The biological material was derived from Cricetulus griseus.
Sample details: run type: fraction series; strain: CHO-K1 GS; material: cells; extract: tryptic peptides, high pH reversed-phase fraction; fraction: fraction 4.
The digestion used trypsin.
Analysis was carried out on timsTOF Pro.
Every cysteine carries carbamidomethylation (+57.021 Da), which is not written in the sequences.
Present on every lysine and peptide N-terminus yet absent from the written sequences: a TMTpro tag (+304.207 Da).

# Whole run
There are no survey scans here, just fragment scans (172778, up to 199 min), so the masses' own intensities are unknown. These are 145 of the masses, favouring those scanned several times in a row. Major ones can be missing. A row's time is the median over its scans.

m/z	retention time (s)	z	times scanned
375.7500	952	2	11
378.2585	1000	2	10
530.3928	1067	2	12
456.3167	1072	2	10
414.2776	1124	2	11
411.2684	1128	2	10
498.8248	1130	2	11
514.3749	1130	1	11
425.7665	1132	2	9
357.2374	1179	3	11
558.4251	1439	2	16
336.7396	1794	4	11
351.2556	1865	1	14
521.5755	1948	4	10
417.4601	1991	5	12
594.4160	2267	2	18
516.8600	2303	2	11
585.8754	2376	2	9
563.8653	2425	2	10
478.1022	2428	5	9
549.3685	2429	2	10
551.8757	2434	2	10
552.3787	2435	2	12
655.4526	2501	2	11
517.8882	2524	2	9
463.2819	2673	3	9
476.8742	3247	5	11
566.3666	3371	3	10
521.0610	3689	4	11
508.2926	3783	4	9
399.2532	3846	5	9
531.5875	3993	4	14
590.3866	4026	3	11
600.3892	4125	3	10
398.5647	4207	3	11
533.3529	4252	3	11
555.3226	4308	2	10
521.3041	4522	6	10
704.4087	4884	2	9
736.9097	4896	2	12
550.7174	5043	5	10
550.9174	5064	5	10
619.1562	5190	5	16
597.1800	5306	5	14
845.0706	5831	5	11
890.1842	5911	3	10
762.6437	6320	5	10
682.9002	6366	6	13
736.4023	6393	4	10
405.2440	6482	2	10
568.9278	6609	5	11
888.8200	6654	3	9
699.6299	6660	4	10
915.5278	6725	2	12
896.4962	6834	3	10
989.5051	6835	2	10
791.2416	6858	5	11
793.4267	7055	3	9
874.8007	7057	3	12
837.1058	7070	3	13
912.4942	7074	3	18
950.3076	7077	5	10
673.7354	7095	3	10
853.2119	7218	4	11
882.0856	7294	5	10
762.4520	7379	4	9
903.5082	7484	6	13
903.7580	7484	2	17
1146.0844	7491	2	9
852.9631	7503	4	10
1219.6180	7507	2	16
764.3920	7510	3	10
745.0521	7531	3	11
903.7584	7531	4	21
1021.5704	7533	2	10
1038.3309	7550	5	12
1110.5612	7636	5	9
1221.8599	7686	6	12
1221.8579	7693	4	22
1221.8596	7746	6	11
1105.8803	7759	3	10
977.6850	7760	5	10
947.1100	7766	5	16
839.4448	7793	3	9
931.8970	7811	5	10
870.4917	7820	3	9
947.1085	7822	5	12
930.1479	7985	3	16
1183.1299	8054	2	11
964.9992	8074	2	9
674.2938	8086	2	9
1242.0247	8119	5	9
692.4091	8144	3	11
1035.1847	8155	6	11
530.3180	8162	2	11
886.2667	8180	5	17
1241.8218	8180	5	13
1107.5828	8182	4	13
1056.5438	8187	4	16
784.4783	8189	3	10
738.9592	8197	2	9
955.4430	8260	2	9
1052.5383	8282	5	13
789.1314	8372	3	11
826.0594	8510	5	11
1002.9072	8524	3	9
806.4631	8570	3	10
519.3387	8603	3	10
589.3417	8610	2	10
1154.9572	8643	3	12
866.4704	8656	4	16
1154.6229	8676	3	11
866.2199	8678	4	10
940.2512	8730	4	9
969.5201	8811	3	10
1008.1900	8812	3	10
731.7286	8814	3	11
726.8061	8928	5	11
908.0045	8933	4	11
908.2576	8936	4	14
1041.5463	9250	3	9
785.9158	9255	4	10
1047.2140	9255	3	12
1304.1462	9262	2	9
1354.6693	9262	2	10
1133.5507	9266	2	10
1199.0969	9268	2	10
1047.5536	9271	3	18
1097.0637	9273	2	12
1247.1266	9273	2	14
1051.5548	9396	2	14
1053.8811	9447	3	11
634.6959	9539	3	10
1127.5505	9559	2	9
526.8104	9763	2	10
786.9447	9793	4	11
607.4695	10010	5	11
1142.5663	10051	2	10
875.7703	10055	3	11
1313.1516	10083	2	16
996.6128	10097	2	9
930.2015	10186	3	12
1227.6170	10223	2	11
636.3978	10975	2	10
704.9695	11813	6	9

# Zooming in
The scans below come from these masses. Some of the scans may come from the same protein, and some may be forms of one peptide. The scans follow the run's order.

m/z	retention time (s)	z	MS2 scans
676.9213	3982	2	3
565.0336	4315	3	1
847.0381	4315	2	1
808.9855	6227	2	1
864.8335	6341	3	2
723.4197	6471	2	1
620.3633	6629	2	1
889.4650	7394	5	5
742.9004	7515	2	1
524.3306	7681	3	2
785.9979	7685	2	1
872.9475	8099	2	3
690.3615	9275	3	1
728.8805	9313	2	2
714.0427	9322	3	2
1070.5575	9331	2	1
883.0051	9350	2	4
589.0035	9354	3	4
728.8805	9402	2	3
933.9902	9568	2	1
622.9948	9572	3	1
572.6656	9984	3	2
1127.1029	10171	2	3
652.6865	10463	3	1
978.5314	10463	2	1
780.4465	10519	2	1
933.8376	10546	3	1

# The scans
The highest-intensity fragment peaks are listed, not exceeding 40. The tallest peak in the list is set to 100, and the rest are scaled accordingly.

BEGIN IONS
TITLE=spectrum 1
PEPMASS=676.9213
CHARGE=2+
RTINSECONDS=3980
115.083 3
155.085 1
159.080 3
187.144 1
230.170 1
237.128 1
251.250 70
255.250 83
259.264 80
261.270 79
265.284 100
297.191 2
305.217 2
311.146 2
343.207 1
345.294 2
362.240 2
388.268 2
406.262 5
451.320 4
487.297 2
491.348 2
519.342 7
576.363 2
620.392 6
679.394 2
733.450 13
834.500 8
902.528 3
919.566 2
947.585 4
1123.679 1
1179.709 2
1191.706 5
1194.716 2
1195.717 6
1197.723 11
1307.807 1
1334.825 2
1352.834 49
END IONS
Fragment assignments: 451.320 -> y(1) | 733.450 -> y(4) | 834.500 -> y(5) | 947.585 -> y(6) | 406.262 -> b(1) | 519.342 -> b(2) | 620.392 -> b(3) | 902.528 -> b(6) | 491.348 -> a(2) | 1352.834 -> precursor | 305.217 -> cleaved tag
Interpretation: TLTGPQK, 0.90
Source protein: 6-phosphogluconate dehydrogenase, decarboxylating (Pgd, A0A8C2LHM0)

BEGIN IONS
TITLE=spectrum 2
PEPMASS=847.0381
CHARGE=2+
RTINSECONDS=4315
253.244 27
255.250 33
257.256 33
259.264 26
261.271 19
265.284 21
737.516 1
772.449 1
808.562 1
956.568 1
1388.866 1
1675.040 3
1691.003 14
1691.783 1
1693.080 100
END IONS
Fragment assignments: 772.449 -> y(4) | 956.568 -> y(6) | 737.516 -> b(1) | 808.562 -> b(2) | 1693.080 -> precursor
Interpretation: KAIYASK, 0.45 or KALYASK, 0.45
Source protein: 6-phosphogluconate dehydrogenase, decarboxylating (Pgd, A0A8C2LHM0)

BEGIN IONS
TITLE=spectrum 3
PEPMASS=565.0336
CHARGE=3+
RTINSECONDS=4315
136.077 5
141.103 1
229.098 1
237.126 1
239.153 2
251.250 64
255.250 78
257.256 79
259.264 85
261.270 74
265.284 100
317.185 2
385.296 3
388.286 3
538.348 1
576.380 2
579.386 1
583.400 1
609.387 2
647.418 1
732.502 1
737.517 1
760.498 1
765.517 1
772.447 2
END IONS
Fragment assignments: 538.348 -> y(2) | 609.387 -> y(3) | 772.447 -> y(4) | 737.517 -> b(1) | 136.077 -> Y immonium
Interpretation: KAIYASK, 0.45 or KALYASK, 0.45
Source protein: 6-phosphogluconate dehydrogenase, decarboxylating (Pgd, A0A8C2LHM0)

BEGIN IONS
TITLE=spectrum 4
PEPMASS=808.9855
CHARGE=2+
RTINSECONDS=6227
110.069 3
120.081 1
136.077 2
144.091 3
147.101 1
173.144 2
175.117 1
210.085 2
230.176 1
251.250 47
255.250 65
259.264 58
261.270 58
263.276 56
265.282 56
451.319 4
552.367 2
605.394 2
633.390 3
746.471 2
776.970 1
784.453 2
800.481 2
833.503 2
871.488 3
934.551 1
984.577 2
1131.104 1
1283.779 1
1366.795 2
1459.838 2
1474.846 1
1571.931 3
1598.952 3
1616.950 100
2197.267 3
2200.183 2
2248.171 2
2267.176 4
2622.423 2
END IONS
Fragment assignments: 451.319 -> y(1) | 552.367 -> y(2) | 784.453 -> y(4) | 871.488 -> y(5) | 984.577 -> y(6) | 633.390 -> b(3) | 746.471 -> b(4) | 833.503 -> b(5) | 934.551 -> b(6) | 605.394 -> a(3) | 1616.950 -> precursor
Interpretation: SQLLSTMTK, 0.90
Source protein: U3 small nucleolar RNA-associated protein 25 homolog (Utp25, A0A8C2QLE2)

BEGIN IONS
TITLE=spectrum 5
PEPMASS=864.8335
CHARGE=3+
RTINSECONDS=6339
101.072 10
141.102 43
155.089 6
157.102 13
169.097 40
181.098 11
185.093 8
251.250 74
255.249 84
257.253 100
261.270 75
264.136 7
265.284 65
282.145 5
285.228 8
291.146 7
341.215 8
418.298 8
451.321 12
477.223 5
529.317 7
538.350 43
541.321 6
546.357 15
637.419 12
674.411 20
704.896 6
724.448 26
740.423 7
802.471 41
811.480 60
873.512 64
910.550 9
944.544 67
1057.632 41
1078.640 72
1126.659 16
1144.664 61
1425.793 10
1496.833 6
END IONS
Fragment assignments: 451.321 -> y(1) | 538.350 -> y(2) | 637.419 -> y(3) | 724.448 -> y(4) | 811.480 -> y(5) | 910.550 -> y(6) | 1078.640 -> y(8) | 418.298 -> b(1) | 546.357 -> b(2) | 674.411 -> b(3) | 802.471 -> b(4) | 873.512 -> b(5) | 944.544 -> b(6) | 1057.632 -> b(7) | 1144.664 -> b(8) | 1126.659 -> b(8)-H2O | 1425.793 -> b(11)-H2O | 1496.833 -> b(12)-H2O | 141.102 -> int(AP-CO) | 169.097 -> int(AP) | 185.093 -> int(SP) | 101.072 -> Q immonium
Interpretation: LQQQAALSPTTAPAVSSVSK, 0.99
Source protein: Transcriptional repressor beta isoform 1 (H671_1g1482, A0A061ILZ3)

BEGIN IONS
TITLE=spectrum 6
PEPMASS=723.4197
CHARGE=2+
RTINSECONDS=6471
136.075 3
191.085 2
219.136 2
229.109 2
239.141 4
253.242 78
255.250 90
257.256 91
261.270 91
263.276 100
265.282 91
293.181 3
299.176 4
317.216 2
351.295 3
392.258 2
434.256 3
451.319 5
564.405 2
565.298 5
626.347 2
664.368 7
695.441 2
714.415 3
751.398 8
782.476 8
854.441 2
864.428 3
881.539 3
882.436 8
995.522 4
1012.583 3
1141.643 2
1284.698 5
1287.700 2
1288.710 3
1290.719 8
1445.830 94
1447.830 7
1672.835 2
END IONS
Fragment assignments: 451.319 -> y(1) | 564.405 -> y(2) | 695.441 -> y(3) | 782.476 -> y(4) | 881.539 -> y(5) | 1012.583 -> y(6) | 434.256 -> b(1) | 565.298 -> b(2) | 664.368 -> b(3) | 751.398 -> b(4) | 882.436 -> b(5) | 995.522 -> b(6) | 864.428 -> b(5)-H2O | 854.441 -> a(5) | 714.415 -> precursor-H2O(2+) | 1445.830 -> precursor
Interpretation: EMVSMLK, 0.90
Source protein: 6-phosphogluconate dehydrogenase, decarboxylating (Pgd, A0A8C2LHM0)

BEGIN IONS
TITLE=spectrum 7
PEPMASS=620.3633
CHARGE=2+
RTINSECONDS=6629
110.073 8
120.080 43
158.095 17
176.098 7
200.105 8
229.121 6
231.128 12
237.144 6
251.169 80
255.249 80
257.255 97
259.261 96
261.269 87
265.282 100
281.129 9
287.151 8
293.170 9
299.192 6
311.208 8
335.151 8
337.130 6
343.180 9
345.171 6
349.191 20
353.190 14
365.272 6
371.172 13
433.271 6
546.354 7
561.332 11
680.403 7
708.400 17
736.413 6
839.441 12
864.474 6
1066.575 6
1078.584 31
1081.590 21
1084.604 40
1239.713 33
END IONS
Fragment assignments: 736.413 -> y(6) | 864.474 -> y(7) | 561.332 -> b(3) | 708.400 -> b(4) | 839.441 -> b(5) | 158.095 -> y(1)-NH3 | 680.403 -> a(4) | 1239.713 -> precursor | 120.080 -> F immonium
Interpretation: AQGFMLLR, 0.85
Source protein: 6-phosphogluconate dehydrogenase, decarboxylating (Pgd, A0A8C2LHM0)

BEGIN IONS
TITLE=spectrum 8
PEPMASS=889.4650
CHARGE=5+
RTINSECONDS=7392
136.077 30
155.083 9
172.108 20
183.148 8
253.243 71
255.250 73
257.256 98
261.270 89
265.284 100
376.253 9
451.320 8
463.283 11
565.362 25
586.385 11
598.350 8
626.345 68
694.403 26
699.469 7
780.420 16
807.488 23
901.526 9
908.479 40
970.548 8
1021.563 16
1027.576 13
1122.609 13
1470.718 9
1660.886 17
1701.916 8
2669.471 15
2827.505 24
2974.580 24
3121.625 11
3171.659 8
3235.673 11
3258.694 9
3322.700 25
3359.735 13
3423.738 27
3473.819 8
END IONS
Fragment assignments: no ion series assigned
Interpretation: unidentified

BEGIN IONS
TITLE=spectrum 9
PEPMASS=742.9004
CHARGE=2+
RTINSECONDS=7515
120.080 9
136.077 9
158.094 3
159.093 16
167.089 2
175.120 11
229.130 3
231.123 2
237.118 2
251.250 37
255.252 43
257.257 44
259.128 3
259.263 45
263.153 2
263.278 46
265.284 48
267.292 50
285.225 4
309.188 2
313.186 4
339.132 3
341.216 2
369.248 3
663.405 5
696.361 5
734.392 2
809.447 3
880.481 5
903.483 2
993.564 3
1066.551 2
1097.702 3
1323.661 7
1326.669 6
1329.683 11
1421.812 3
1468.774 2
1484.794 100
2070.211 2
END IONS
Fragment assignments: 175.120 -> y(1) | 903.483 -> y(8) | 1066.551 -> y(9) | 696.361 -> b(4) | 809.447 -> b(5) | 880.481 -> b(6) | 993.564 -> b(7) | 158.094 -> y(1)-NH3 | 734.392 -> precursor-NH3(2+) | 1484.794 -> precursor | 136.077 -> Y immonium | 159.093 -> W immonium
Interpretation: NYGGIALMWR, 0.90
Source protein: 6-phosphogluconate dehydrogenase, decarboxylating (Pgd, A0A8C2LHM0)

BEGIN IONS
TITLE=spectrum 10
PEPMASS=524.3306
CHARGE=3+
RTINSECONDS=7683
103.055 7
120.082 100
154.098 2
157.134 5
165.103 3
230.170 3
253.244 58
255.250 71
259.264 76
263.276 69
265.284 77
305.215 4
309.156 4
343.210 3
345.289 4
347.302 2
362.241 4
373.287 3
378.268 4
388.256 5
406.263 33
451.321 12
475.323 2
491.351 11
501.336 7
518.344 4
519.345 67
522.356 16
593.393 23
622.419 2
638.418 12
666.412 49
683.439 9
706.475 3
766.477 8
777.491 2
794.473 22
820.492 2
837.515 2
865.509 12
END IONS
Fragment assignments: 451.321 -> y(1) | 522.356 -> y(2) | 593.393 -> y(3) | 706.475 -> y(4) | 406.263 -> b(1) | 519.345 -> b(2) | 666.412 -> b(3) | 794.473 -> b(4) | 865.509 -> b(5) | 501.336 -> b(2)-H2O | 378.268 -> a(1) | 491.351 -> a(2) | 638.418 -> a(3) | 766.477 -> a(4) | 837.515 -> a(5) | 120.082 -> F immonium | 305.215 -> cleaved tag
Interpretation: TIFQAIAAK, 0.99
Source protein: 6-phosphogluconate dehydrogenase, decarboxylating (Pgd, A0A8C2LHM0)

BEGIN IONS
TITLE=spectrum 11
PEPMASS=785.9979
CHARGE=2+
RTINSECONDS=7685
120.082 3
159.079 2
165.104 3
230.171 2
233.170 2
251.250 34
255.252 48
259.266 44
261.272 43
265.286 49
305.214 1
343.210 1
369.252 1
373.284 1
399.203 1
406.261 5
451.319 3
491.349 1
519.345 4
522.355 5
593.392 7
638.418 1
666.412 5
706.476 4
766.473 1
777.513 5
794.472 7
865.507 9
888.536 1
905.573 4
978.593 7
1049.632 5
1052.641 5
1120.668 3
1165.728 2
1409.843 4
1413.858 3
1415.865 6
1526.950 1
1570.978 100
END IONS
The same neutral mass as scan 10, at another charge and at about the same time. Shared peaks include that scan's b(2), b(3), b(4), b(5), y(1), y(2), y(3) and y(4).
Fragment assignments: 451.319 -> y(1) | 522.355 -> y(2) | 593.392 -> y(3) | 706.476 -> y(4) | 777.513 -> y(5) | 905.573 -> y(6) | 1052.641 -> y(7) | 1165.728 -> y(8) | 406.261 -> b(1) | 519.345 -> b(2) | 666.412 -> b(3) | 794.472 -> b(4) | 865.507 -> b(5) | 978.593 -> b(6) | 1049.632 -> b(7) | 1120.668 -> b(8) | 491.349 -> a(2) | 638.418 -> a(3) | 766.473 -> a(4) | 1570.978 -> precursor | 120.082 -> F immonium | 305.214 -> cleaved tag
Interpretation: TIFQAIAAK, 0.99
Source protein: 6-phosphogluconate dehydrogenase, decarboxylating (Pgd, A0A8C2LHM0)

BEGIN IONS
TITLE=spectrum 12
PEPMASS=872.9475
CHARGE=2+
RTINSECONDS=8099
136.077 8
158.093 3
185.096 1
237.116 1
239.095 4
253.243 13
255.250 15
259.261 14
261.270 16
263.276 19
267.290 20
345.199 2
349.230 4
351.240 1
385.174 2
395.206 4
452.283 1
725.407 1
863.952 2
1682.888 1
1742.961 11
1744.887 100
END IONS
Fragment assignments: 395.206 -> y(3) | 452.283 -> b(1) | 725.407 -> b(4) | 158.093 -> y(1)-NH3 | 863.952 -> precursor-H2O(2+) | 1744.887 -> precursor | 136.077 -> Y immonium
Interpretation: FTTALSFYDGYR, 0.85
Source protein: 6-phosphogluconate dehydrogenase, decarboxylating (Pgd, A0A8C2LHM0)

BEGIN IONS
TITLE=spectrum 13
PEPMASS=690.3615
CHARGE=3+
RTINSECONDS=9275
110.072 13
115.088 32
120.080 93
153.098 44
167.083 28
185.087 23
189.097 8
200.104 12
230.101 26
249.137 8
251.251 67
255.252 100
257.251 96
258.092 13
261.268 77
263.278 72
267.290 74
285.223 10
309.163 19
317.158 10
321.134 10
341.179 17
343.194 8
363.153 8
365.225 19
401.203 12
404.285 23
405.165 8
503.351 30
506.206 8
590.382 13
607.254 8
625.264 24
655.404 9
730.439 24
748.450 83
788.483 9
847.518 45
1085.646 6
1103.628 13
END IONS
Fragment assignments: 625.264 -> y(5) | 404.285 -> b(1) | 503.351 -> b(2) | 590.382 -> b(3) | 748.450 -> b(5) | 847.518 -> b(6) | 1103.628 -> b(9) | 607.254 -> y(5)-H2O | 730.439 -> b(5)-H2O | 506.206 -> int(PCFT) | 120.080 -> F immonium
Interpretation: VVSTGVQAGIPMPCFTT, 0.90
Source protein: 6-phosphogluconate dehydrogenase, decarboxylating (Pgd, A0A8C2LHM0)

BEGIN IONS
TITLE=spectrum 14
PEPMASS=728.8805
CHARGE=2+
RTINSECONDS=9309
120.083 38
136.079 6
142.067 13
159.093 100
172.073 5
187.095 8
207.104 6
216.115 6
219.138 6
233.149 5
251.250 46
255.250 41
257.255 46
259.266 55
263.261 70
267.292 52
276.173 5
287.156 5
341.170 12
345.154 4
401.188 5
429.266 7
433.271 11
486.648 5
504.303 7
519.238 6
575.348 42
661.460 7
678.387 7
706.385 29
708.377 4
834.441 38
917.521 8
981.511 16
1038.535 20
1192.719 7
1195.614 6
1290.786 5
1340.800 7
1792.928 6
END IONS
Fragment assignments: 233.149 -> y(2) | 433.271 -> b(1) | 504.303 -> b(2) | 575.348 -> b(3) | 706.385 -> b(4) | 834.441 -> b(5) | 981.511 -> b(6) | 1038.535 -> b(7) | 678.387 -> a(4) | 345.154 -> int(GWT) | 120.083 -> F immonium | 159.093 -> W immonium
Interpretation: QAAMQFGWTL, 0.99
Source protein: 6-phosphogluconate dehydrogenase, decarboxylating (Pgd, A0A8C2LHM0)

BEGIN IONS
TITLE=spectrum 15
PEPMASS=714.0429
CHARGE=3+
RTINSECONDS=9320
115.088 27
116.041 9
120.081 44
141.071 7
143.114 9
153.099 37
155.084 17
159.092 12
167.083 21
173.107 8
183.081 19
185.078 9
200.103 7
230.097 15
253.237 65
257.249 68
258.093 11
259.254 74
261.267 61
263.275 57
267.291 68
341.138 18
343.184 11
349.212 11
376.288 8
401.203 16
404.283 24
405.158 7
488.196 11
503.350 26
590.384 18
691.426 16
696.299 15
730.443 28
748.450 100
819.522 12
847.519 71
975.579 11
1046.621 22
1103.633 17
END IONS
Against scan 13, this peptide measures about 71.04 Da heavier. Recurring here: scan 13's b(1), b(2), b(3), b(5), b(6) and b(9). Shifted by that mass: that scan's y(5) to 696.299 (y(6) here).
Fragment assignments: 696.299 -> y(6) | 404.283 -> b(1) | 503.350 -> b(2) | 590.384 -> b(3) | 691.426 -> b(4) | 748.450 -> b(5) | 847.519 -> b(6) | 975.579 -> b(7) | 1046.621 -> b(8) | 1103.633 -> b(9) | 730.443 -> b(5)-H2O | 376.288 -> a(1) | 819.522 -> a(6) | 405.158 -> int(PCF) | 120.081 -> F immonium
Interpretation: VVSTGVQAGIPMPCFTTA, 0.99
Source protein: 6-phosphogluconate dehydrogenase, decarboxylating (Pgd, A0A8C2LHM0)

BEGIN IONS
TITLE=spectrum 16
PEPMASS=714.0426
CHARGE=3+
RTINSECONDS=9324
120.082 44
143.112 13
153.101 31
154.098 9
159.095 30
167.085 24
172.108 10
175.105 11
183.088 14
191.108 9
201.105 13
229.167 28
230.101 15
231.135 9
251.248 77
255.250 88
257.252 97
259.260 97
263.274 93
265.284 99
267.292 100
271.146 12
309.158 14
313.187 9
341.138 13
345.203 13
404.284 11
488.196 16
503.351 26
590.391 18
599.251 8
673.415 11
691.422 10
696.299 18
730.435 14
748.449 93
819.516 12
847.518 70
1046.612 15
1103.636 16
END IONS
Same precursor as scan 15 and at about the same time. The peaks in common include scan 15's b(1), b(2), b(4), b(5), b(6), b(8), b(9) and y(6).
Fragment assignments: 599.251 -> y(5) | 696.299 -> y(6) | 404.284 -> b(1) | 503.351 -> b(2) | 691.422 -> b(4) | 748.449 -> b(5) | 847.518 -> b(6) | 1046.612 -> b(8) | 1103.636 -> b(9) | 673.415 -> b(4)-H2O | 730.435 -> b(5)-H2O | 120.082 -> F immonium
Interpretation: VVSTGVQAGIPMPCFTTA, 0.99
Source protein: 6-phosphogluconate dehydrogenase, decarboxylating (Pgd, A0A8C2LHM0)

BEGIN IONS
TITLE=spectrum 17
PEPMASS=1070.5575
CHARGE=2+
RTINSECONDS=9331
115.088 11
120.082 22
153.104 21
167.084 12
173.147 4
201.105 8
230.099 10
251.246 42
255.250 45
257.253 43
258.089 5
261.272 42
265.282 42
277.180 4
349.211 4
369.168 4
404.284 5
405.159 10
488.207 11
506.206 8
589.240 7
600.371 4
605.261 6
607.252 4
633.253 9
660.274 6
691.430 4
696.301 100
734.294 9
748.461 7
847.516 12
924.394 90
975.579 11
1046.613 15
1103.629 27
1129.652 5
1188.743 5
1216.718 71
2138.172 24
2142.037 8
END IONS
The same neutral mass as scan 16, at another charge and at about the same time. Recurring here: that scan's b(1), b(4), b(6), b(8), b(9) and y(6).
Fragment assignments: 696.301 -> y(6) | 924.394 -> y(8) | 404.284 -> b(1) | 691.430 -> b(4) | 847.516 -> b(6) | 975.579 -> b(7) | 1046.613 -> b(8) | 1103.629 -> b(9) | 1216.718 -> b(10) | 258.089 -> int(PC) | 405.159 -> int(PCF) | 506.206 -> int(PCFT) | 607.252 -> int(PCFTT) | 633.253 -> int(PMPCF) | 734.294 -> int(PMPCFT) | 120.082 -> F immonium
Interpretation: VVSTGVQAGIPMPCFTTA, 0.99
Source protein: 6-phosphogluconate dehydrogenase, decarboxylating (Pgd, A0A8C2LHM0)

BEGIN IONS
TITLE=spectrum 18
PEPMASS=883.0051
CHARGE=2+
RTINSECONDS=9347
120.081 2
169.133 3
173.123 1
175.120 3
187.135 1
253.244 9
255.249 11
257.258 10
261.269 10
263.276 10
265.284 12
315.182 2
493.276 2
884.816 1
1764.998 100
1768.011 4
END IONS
Fragment assignments: 175.120 -> y(1) | 493.276 -> b(2) | 1764.998 -> precursor | 120.081 -> F immonium
Interpretation: GMPVTLIGEAVFAR, 0.60
Source protein: 6-phosphogluconate dehydrogenase, decarboxylating (Pgd, A0A8C2LHM0), if the peptide is right

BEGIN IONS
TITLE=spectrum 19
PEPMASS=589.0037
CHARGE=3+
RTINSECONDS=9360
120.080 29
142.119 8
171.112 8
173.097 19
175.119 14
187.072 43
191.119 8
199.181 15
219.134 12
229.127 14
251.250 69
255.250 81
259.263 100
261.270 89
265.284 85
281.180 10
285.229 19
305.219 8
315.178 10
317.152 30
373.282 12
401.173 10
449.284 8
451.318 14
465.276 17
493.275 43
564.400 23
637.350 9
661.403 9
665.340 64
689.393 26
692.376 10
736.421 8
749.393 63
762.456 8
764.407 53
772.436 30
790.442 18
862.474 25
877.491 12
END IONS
Fragment assignments: 175.119 -> y(1) | 692.376 -> y(6) | 749.393 -> y(7) | 862.474 -> y(8) | 493.275 -> b(2) | 689.393 -> b(4) | 790.442 -> b(5) | 229.127 -> y(2)-NH3 | 772.436 -> b(5)-H2O | 465.276 -> a(2) | 661.403 -> a(4) | 120.080 -> F immonium
Interpretation: GMPVTLIGEAVFAR, 0.99
Source protein: 6-phosphogluconate dehydrogenase, decarboxylating (Pgd, A0A8C2LHM0)

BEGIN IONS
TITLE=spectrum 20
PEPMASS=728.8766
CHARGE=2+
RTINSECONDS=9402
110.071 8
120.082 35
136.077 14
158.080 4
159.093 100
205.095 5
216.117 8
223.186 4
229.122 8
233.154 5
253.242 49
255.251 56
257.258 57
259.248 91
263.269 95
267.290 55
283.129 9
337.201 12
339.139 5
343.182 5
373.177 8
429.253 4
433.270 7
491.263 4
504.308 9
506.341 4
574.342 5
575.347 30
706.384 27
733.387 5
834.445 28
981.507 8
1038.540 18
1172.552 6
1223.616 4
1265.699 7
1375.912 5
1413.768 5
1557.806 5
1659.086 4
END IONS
The same precursor as scan 14, but 2 min later. The peaks in common include scan 14's b(1), b(2), b(3), b(4), b(5), b(6), b(7) and y(2).
Fragment assignments: 233.154 -> y(2) | 433.270 -> b(1) | 504.308 -> b(2) | 575.347 -> b(3) | 706.384 -> b(4) | 834.445 -> b(5) | 981.507 -> b(6) | 1038.540 -> b(7) | 120.082 -> F immonium | 159.093 -> W immonium
Interpretation: QAAMQFGWTL, 0.99
Source protein: 6-phosphogluconate dehydrogenase, decarboxylating (Pgd, A0A8C2LHM0)

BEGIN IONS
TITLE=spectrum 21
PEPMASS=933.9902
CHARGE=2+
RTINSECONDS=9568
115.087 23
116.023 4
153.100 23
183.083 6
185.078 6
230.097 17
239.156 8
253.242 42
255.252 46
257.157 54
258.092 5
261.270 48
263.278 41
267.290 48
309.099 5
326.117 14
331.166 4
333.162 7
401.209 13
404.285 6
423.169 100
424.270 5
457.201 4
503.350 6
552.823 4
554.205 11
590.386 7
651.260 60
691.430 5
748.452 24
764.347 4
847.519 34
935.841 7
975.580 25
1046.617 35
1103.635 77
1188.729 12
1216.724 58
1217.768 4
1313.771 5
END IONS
Against scan 13, the neutral mass is about 202.10 Da lighter. Recurring here: scan 13's b(1), b(2), b(3), b(5), b(6) and b(9). Shifted by that mass: scan 13's y(5) to 423.169 (y(3) here).
Fragment assignments: 326.117 -> y(2) | 423.169 -> y(3) | 554.205 -> y(4) | 651.260 -> y(5) | 764.347 -> y(6) | 404.285 -> b(1) | 503.350 -> b(2) | 590.386 -> b(3) | 691.430 -> b(4) | 748.452 -> b(5) | 847.519 -> b(6) | 975.580 -> b(7) | 1046.617 -> b(8) | 1103.635 -> b(9) | 1216.724 -> b(10) | 1313.771 -> b(11) | 1188.729 -> a(10) | 230.097 -> int(PC-CO) | 258.092 -> int(PC)
Interpretation: VVSTGVQAGIPMPCF, 0.99
Source protein: 6-phosphogluconate dehydrogenase, decarboxylating (Pgd, A0A8C2LHM0)

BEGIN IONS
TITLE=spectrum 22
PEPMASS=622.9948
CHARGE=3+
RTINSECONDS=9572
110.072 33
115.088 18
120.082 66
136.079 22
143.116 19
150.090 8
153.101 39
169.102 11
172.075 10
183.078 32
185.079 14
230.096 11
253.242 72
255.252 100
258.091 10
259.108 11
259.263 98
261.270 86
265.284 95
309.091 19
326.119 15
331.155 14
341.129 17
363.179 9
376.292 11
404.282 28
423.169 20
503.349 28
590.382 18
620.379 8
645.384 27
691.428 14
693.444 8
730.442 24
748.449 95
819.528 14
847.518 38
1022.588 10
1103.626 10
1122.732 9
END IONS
Same neutral mass as scan 21, in a different charge state and at about the same time. Shared peaks include that scan's b(2), b(3), b(4), b(5), b(6), b(9), y(2) and y(3).
Fragment assignments: 326.119 -> y(2) | 423.169 -> y(3) | 404.282 -> b(1) | 503.349 -> b(2) | 590.382 -> b(3) | 691.428 -> b(4) | 748.449 -> b(5) | 847.518 -> b(6) | 1103.626 -> b(9) | 730.442 -> b(5)-H2O | 819.528 -> a(6) | 120.082 -> F immonium
Interpretation: VVSTGVQAGIPMPCF, 0.99
Source protein: 6-phosphogluconate dehydrogenase, decarboxylating (Pgd, A0A8C2LHM0)

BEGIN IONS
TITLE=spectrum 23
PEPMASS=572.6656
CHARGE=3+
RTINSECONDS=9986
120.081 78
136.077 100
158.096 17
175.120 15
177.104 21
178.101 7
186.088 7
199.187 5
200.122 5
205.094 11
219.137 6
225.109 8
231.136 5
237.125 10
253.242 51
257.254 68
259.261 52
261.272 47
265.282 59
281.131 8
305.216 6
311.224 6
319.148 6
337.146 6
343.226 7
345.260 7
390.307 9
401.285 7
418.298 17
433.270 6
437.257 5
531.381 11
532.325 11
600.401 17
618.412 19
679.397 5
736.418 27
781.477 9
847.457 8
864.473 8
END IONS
Fragment assignments: 175.120 -> y(1) | 401.285 -> y(3) | 532.325 -> y(4) | 679.397 -> y(5) | 736.418 -> y(6) | 864.473 -> y(7) | 418.298 -> b(1) | 531.381 -> b(2) | 618.412 -> b(3) | 781.477 -> b(4) | 847.457 -> y(7)-NH3 | 600.401 -> b(3)-H2O | 390.307 -> a(1) | 186.088 -> int(QG) | 120.081 -> F immonium | 136.077 -> Y immonium | 305.216 -> cleaved tag
Interpretation: IISYAQGFMLLR, 0.99
Source protein: 6-phosphogluconate dehydrogenase, decarboxylating (Pgd, A0A8C2LHM0)

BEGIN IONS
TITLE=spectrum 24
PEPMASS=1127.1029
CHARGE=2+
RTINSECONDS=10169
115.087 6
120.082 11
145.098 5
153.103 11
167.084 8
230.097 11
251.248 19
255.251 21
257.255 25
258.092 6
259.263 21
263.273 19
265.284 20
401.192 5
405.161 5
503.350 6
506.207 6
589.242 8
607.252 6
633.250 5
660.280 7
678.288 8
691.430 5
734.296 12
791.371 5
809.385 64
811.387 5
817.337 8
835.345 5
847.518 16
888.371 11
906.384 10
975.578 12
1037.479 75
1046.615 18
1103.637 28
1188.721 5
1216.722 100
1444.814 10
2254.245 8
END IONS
Against scan 15, this peptide measures about 113.08 Da heavier. The peaks in common include scan 15's b(2), b(4), b(6), b(7), b(8) and b(9). Shifted by that mass: scan 15's y(6) to 809.385 (y(7) here).
Fragment assignments: 809.385 -> y(7) | 1037.479 -> y(9) | 503.350 -> b(2) | 691.430 -> b(4) | 847.518 -> b(6) | 975.578 -> b(7) | 1046.615 -> b(8) | 1103.637 -> b(9) | 1216.722 -> b(10) | 1444.814 -> b(12) | 791.371 -> y(7)-H2O | 1188.721 -> a(10) | 230.097 -> int(PC-CO) | 258.092 -> int(PC) | 405.161 -> int(PCF) | 506.207 -> int(PCFT) | 607.252 -> int(PCFTT) | 633.250 -> int(PMPCF) | 678.288 -> int(PCFTTA) | 734.296 -> int(PMPCFT) | 120.082 -> F immonium
Interpretation: VVSTGVQAGIPMPCFTTAL, 0.90
Source protein: 6-phosphogluconate dehydrogenase, decarboxylating (Pgd, A0A8C2LHM0)

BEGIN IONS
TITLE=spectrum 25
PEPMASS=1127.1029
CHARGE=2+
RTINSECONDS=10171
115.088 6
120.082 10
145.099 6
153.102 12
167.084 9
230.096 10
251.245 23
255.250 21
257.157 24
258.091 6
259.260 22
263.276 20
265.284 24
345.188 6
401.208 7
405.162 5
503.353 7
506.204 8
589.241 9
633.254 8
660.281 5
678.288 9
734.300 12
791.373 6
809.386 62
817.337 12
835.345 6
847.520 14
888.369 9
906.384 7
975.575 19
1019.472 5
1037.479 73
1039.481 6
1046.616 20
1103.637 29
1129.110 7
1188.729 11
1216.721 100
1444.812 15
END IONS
Same precursor as scan 24 and at about the same time. Shared peaks include scan 24's b(6), b(7), b(8), b(9), b(10), b(12), y(7) and y(9).
Fragment assignments: 809.386 -> y(7) | 1037.479 -> y(9) | 503.353 -> b(2) | 847.520 -> b(6) | 975.575 -> b(7) | 1046.616 -> b(8) | 1103.637 -> b(9) | 1216.721 -> b(10) | 1444.812 -> b(12) | 791.373 -> y(7)-H2O | 1019.472 -> y(9)-H2O | 1188.729 -> a(10) | 230.096 -> int(PC-CO) | 258.091 -> int(PC) | 405.162 -> int(PCF) | 506.204 -> int(PCFT) | 633.254 -> int(PMPCF) | 678.288 -> int(PCFTTA) | 734.300 -> int(PMPCFT) | 120.082 -> F immonium
Interpretation: VVSTGVQAGIPMPCFTTAL, 0.90
Source protein: 6-phosphogluconate dehydrogenase, decarboxylating (Pgd, A0A8C2LHM0)

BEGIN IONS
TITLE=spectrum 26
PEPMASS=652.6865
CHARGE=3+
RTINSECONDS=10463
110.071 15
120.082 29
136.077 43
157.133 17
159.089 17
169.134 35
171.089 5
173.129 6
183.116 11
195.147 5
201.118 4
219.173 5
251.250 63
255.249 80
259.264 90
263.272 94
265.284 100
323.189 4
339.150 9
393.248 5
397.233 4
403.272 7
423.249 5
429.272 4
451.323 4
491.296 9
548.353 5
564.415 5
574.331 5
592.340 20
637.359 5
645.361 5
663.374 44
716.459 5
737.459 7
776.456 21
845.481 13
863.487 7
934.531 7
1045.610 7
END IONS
Fragment assignments: 429.272 -> y(4) | 491.296 -> b(1) | 592.340 -> b(2) | 663.374 -> b(3) | 776.456 -> b(4) | 863.487 -> b(5) | 934.531 -> b(6) | 574.331 -> b(2)-H2O | 645.361 -> b(3)-H2O | 845.481 -> b(5)-H2O | 136.077 -> Y immonium | 159.089 -> W immonium
Interpretation: WTAISALEYGMPVTL, 0.99
Source protein: 6-phosphogluconate dehydrogenase, decarboxylating (Pgd, A0A8C2LHM0)

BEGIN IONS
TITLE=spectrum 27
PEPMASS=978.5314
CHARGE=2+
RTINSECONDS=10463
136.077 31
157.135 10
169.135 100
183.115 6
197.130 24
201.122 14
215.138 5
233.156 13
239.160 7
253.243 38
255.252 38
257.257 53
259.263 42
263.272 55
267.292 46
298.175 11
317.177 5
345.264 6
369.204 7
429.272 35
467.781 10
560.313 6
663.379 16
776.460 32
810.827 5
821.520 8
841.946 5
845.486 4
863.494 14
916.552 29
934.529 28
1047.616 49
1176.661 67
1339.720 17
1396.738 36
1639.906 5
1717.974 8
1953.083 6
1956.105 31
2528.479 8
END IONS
The same neutral mass as scan 26, at another charge and at about the same time. The peaks in common include scan 26's b(3), b(4), b(5), b(6) and y(4).
Fragment assignments: 429.272 -> y(4) | 560.313 -> y(5) | 663.379 -> b(3) | 776.460 -> b(4) | 863.494 -> b(5) | 934.529 -> b(6) | 1047.616 -> b(7) | 1176.661 -> b(8) | 1339.720 -> b(9) | 1396.738 -> b(10) | 215.138 -> y(2)-H2O | 845.486 -> b(5)-H2O | 298.175 -> int(PVT) | 136.077 -> Y immonium
Interpretation: WTAISALEYGMPVTL, 0.99
Source protein: 6-phosphogluconate dehydrogenase, decarboxylating (Pgd, A0A8C2LHM0)

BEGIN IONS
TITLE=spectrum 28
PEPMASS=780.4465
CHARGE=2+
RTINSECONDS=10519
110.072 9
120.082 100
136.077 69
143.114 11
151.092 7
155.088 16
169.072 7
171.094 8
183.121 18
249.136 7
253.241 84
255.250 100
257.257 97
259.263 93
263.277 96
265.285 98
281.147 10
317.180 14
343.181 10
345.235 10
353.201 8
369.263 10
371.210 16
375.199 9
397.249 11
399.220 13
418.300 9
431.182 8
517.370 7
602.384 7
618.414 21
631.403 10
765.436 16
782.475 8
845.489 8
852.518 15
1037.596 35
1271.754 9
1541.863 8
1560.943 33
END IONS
Fragment assignments: 418.300 -> b(1) | 618.414 -> b(3) | 852.518 -> b(5) | 1037.596 -> b(7) | 120.082 -> F immonium | 136.077 -> Y immonium
Interpretation: IISYAQGFMLL, 0.40
Source protein: 6-phosphogluconate dehydrogenase, decarboxylating (Pgd, A0A8C2LHM0), if the peptide is right

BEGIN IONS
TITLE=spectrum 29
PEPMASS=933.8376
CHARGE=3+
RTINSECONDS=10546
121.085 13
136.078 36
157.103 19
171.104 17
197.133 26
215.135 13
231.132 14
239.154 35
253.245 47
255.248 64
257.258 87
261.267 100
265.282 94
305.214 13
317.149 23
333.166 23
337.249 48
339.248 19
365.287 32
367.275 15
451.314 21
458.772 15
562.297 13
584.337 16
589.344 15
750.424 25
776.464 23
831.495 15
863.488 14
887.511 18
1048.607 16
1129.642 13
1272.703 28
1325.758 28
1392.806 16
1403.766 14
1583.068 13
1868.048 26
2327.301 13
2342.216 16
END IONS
Compared with scan 27, the neutral mass is about 843.44 Da heavier. Shared peaks include scan 27's b(4) and b(5). Shifted by that mass: scan 27's y(5) to 1403.766 (y(13) here).
Fragment assignments: 1403.766 -> y(13) | 776.464 -> b(4) | 863.488 -> b(5) | 136.078 -> Y immonium | 305.214 -> cleaved tag
Interpretation: WTAISALEYGMPVTLIGEAVFAR, 0.60
Source protein: 6-phosphogluconate dehydrogenase, decarboxylating (Pgd, A0A8C2LHM0), if the peptide is right

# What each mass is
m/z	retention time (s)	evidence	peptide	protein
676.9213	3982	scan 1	TLTGPQK	Pgd
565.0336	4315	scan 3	KAIYASK (I or L uncertain)	Pgd
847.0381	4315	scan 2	KAIYASK (I or L uncertain)	Pgd
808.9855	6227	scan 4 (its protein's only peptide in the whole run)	SQLLSTMTK	Utp25 (rests on one peptide)
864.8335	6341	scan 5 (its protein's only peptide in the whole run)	LQQQAALSPTTAPAVSSVSK	Transcriptional repressor beta isoform 1 (A0A061ILZ3) (rests on one peptide)
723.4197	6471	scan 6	EMVSMLK	Pgd
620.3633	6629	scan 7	AQGFMLLR	Pgd
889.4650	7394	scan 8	unlabelled	-
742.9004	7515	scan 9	NYGGIALMWR	Pgd
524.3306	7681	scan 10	TIFQAIAAK	Pgd
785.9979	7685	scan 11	TIFQAIAAK	Pgd
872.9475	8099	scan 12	FTTALSFYDGYR	Pgd
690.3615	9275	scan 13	VVSTGVQAGIPMPCFTT	Pgd
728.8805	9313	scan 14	QAAMQFGWTL	Pgd
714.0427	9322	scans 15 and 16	VVSTGVQAGIPMPCFTTA	Pgd
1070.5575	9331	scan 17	VVSTGVQAGIPMPCFTTA	Pgd
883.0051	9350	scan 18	GMPVTLIGEAVFAR (uncertain)	Pgd, if the peptide is right
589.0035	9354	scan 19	GMPVTLIGEAVFAR	Pgd
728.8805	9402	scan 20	QAAMQFGWTL	Pgd
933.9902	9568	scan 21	VVSTGVQAGIPMPCF	Pgd
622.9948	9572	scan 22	VVSTGVQAGIPMPCF	Pgd
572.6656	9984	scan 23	IISYAQGFMLLR	Pgd
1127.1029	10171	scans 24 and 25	VVSTGVQAGIPMPCFTTAL	Pgd
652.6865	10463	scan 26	WTAISALEYGMPVTL	Pgd
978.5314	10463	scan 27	WTAISALEYGMPVTL	Pgd
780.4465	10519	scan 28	IISYAQGFMLL (only a guess)	Pgd, if the peptide is right
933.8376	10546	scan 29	WTAISALEYGMPVTLIGEAVFAR (uncertain)	Pgd, if the peptide is right

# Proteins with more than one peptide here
- Scans 1, 2, 3, 6, 7, 9, 10, 11, 12, 13, 14, 15, 16, 17, 19, 20, 21, 22, 23, 24, 25, 26 and 27: 15 peptides of 6-phosphogluconate dehydrogenase, decarboxylating (Pgd, A0A8C2LHM0). These scans cover residues 60-66, 155-163, 266-288, 303-309, 325-363 and 409-434 of its 483 residues. Scans 18, 28 and 29 may belong here too.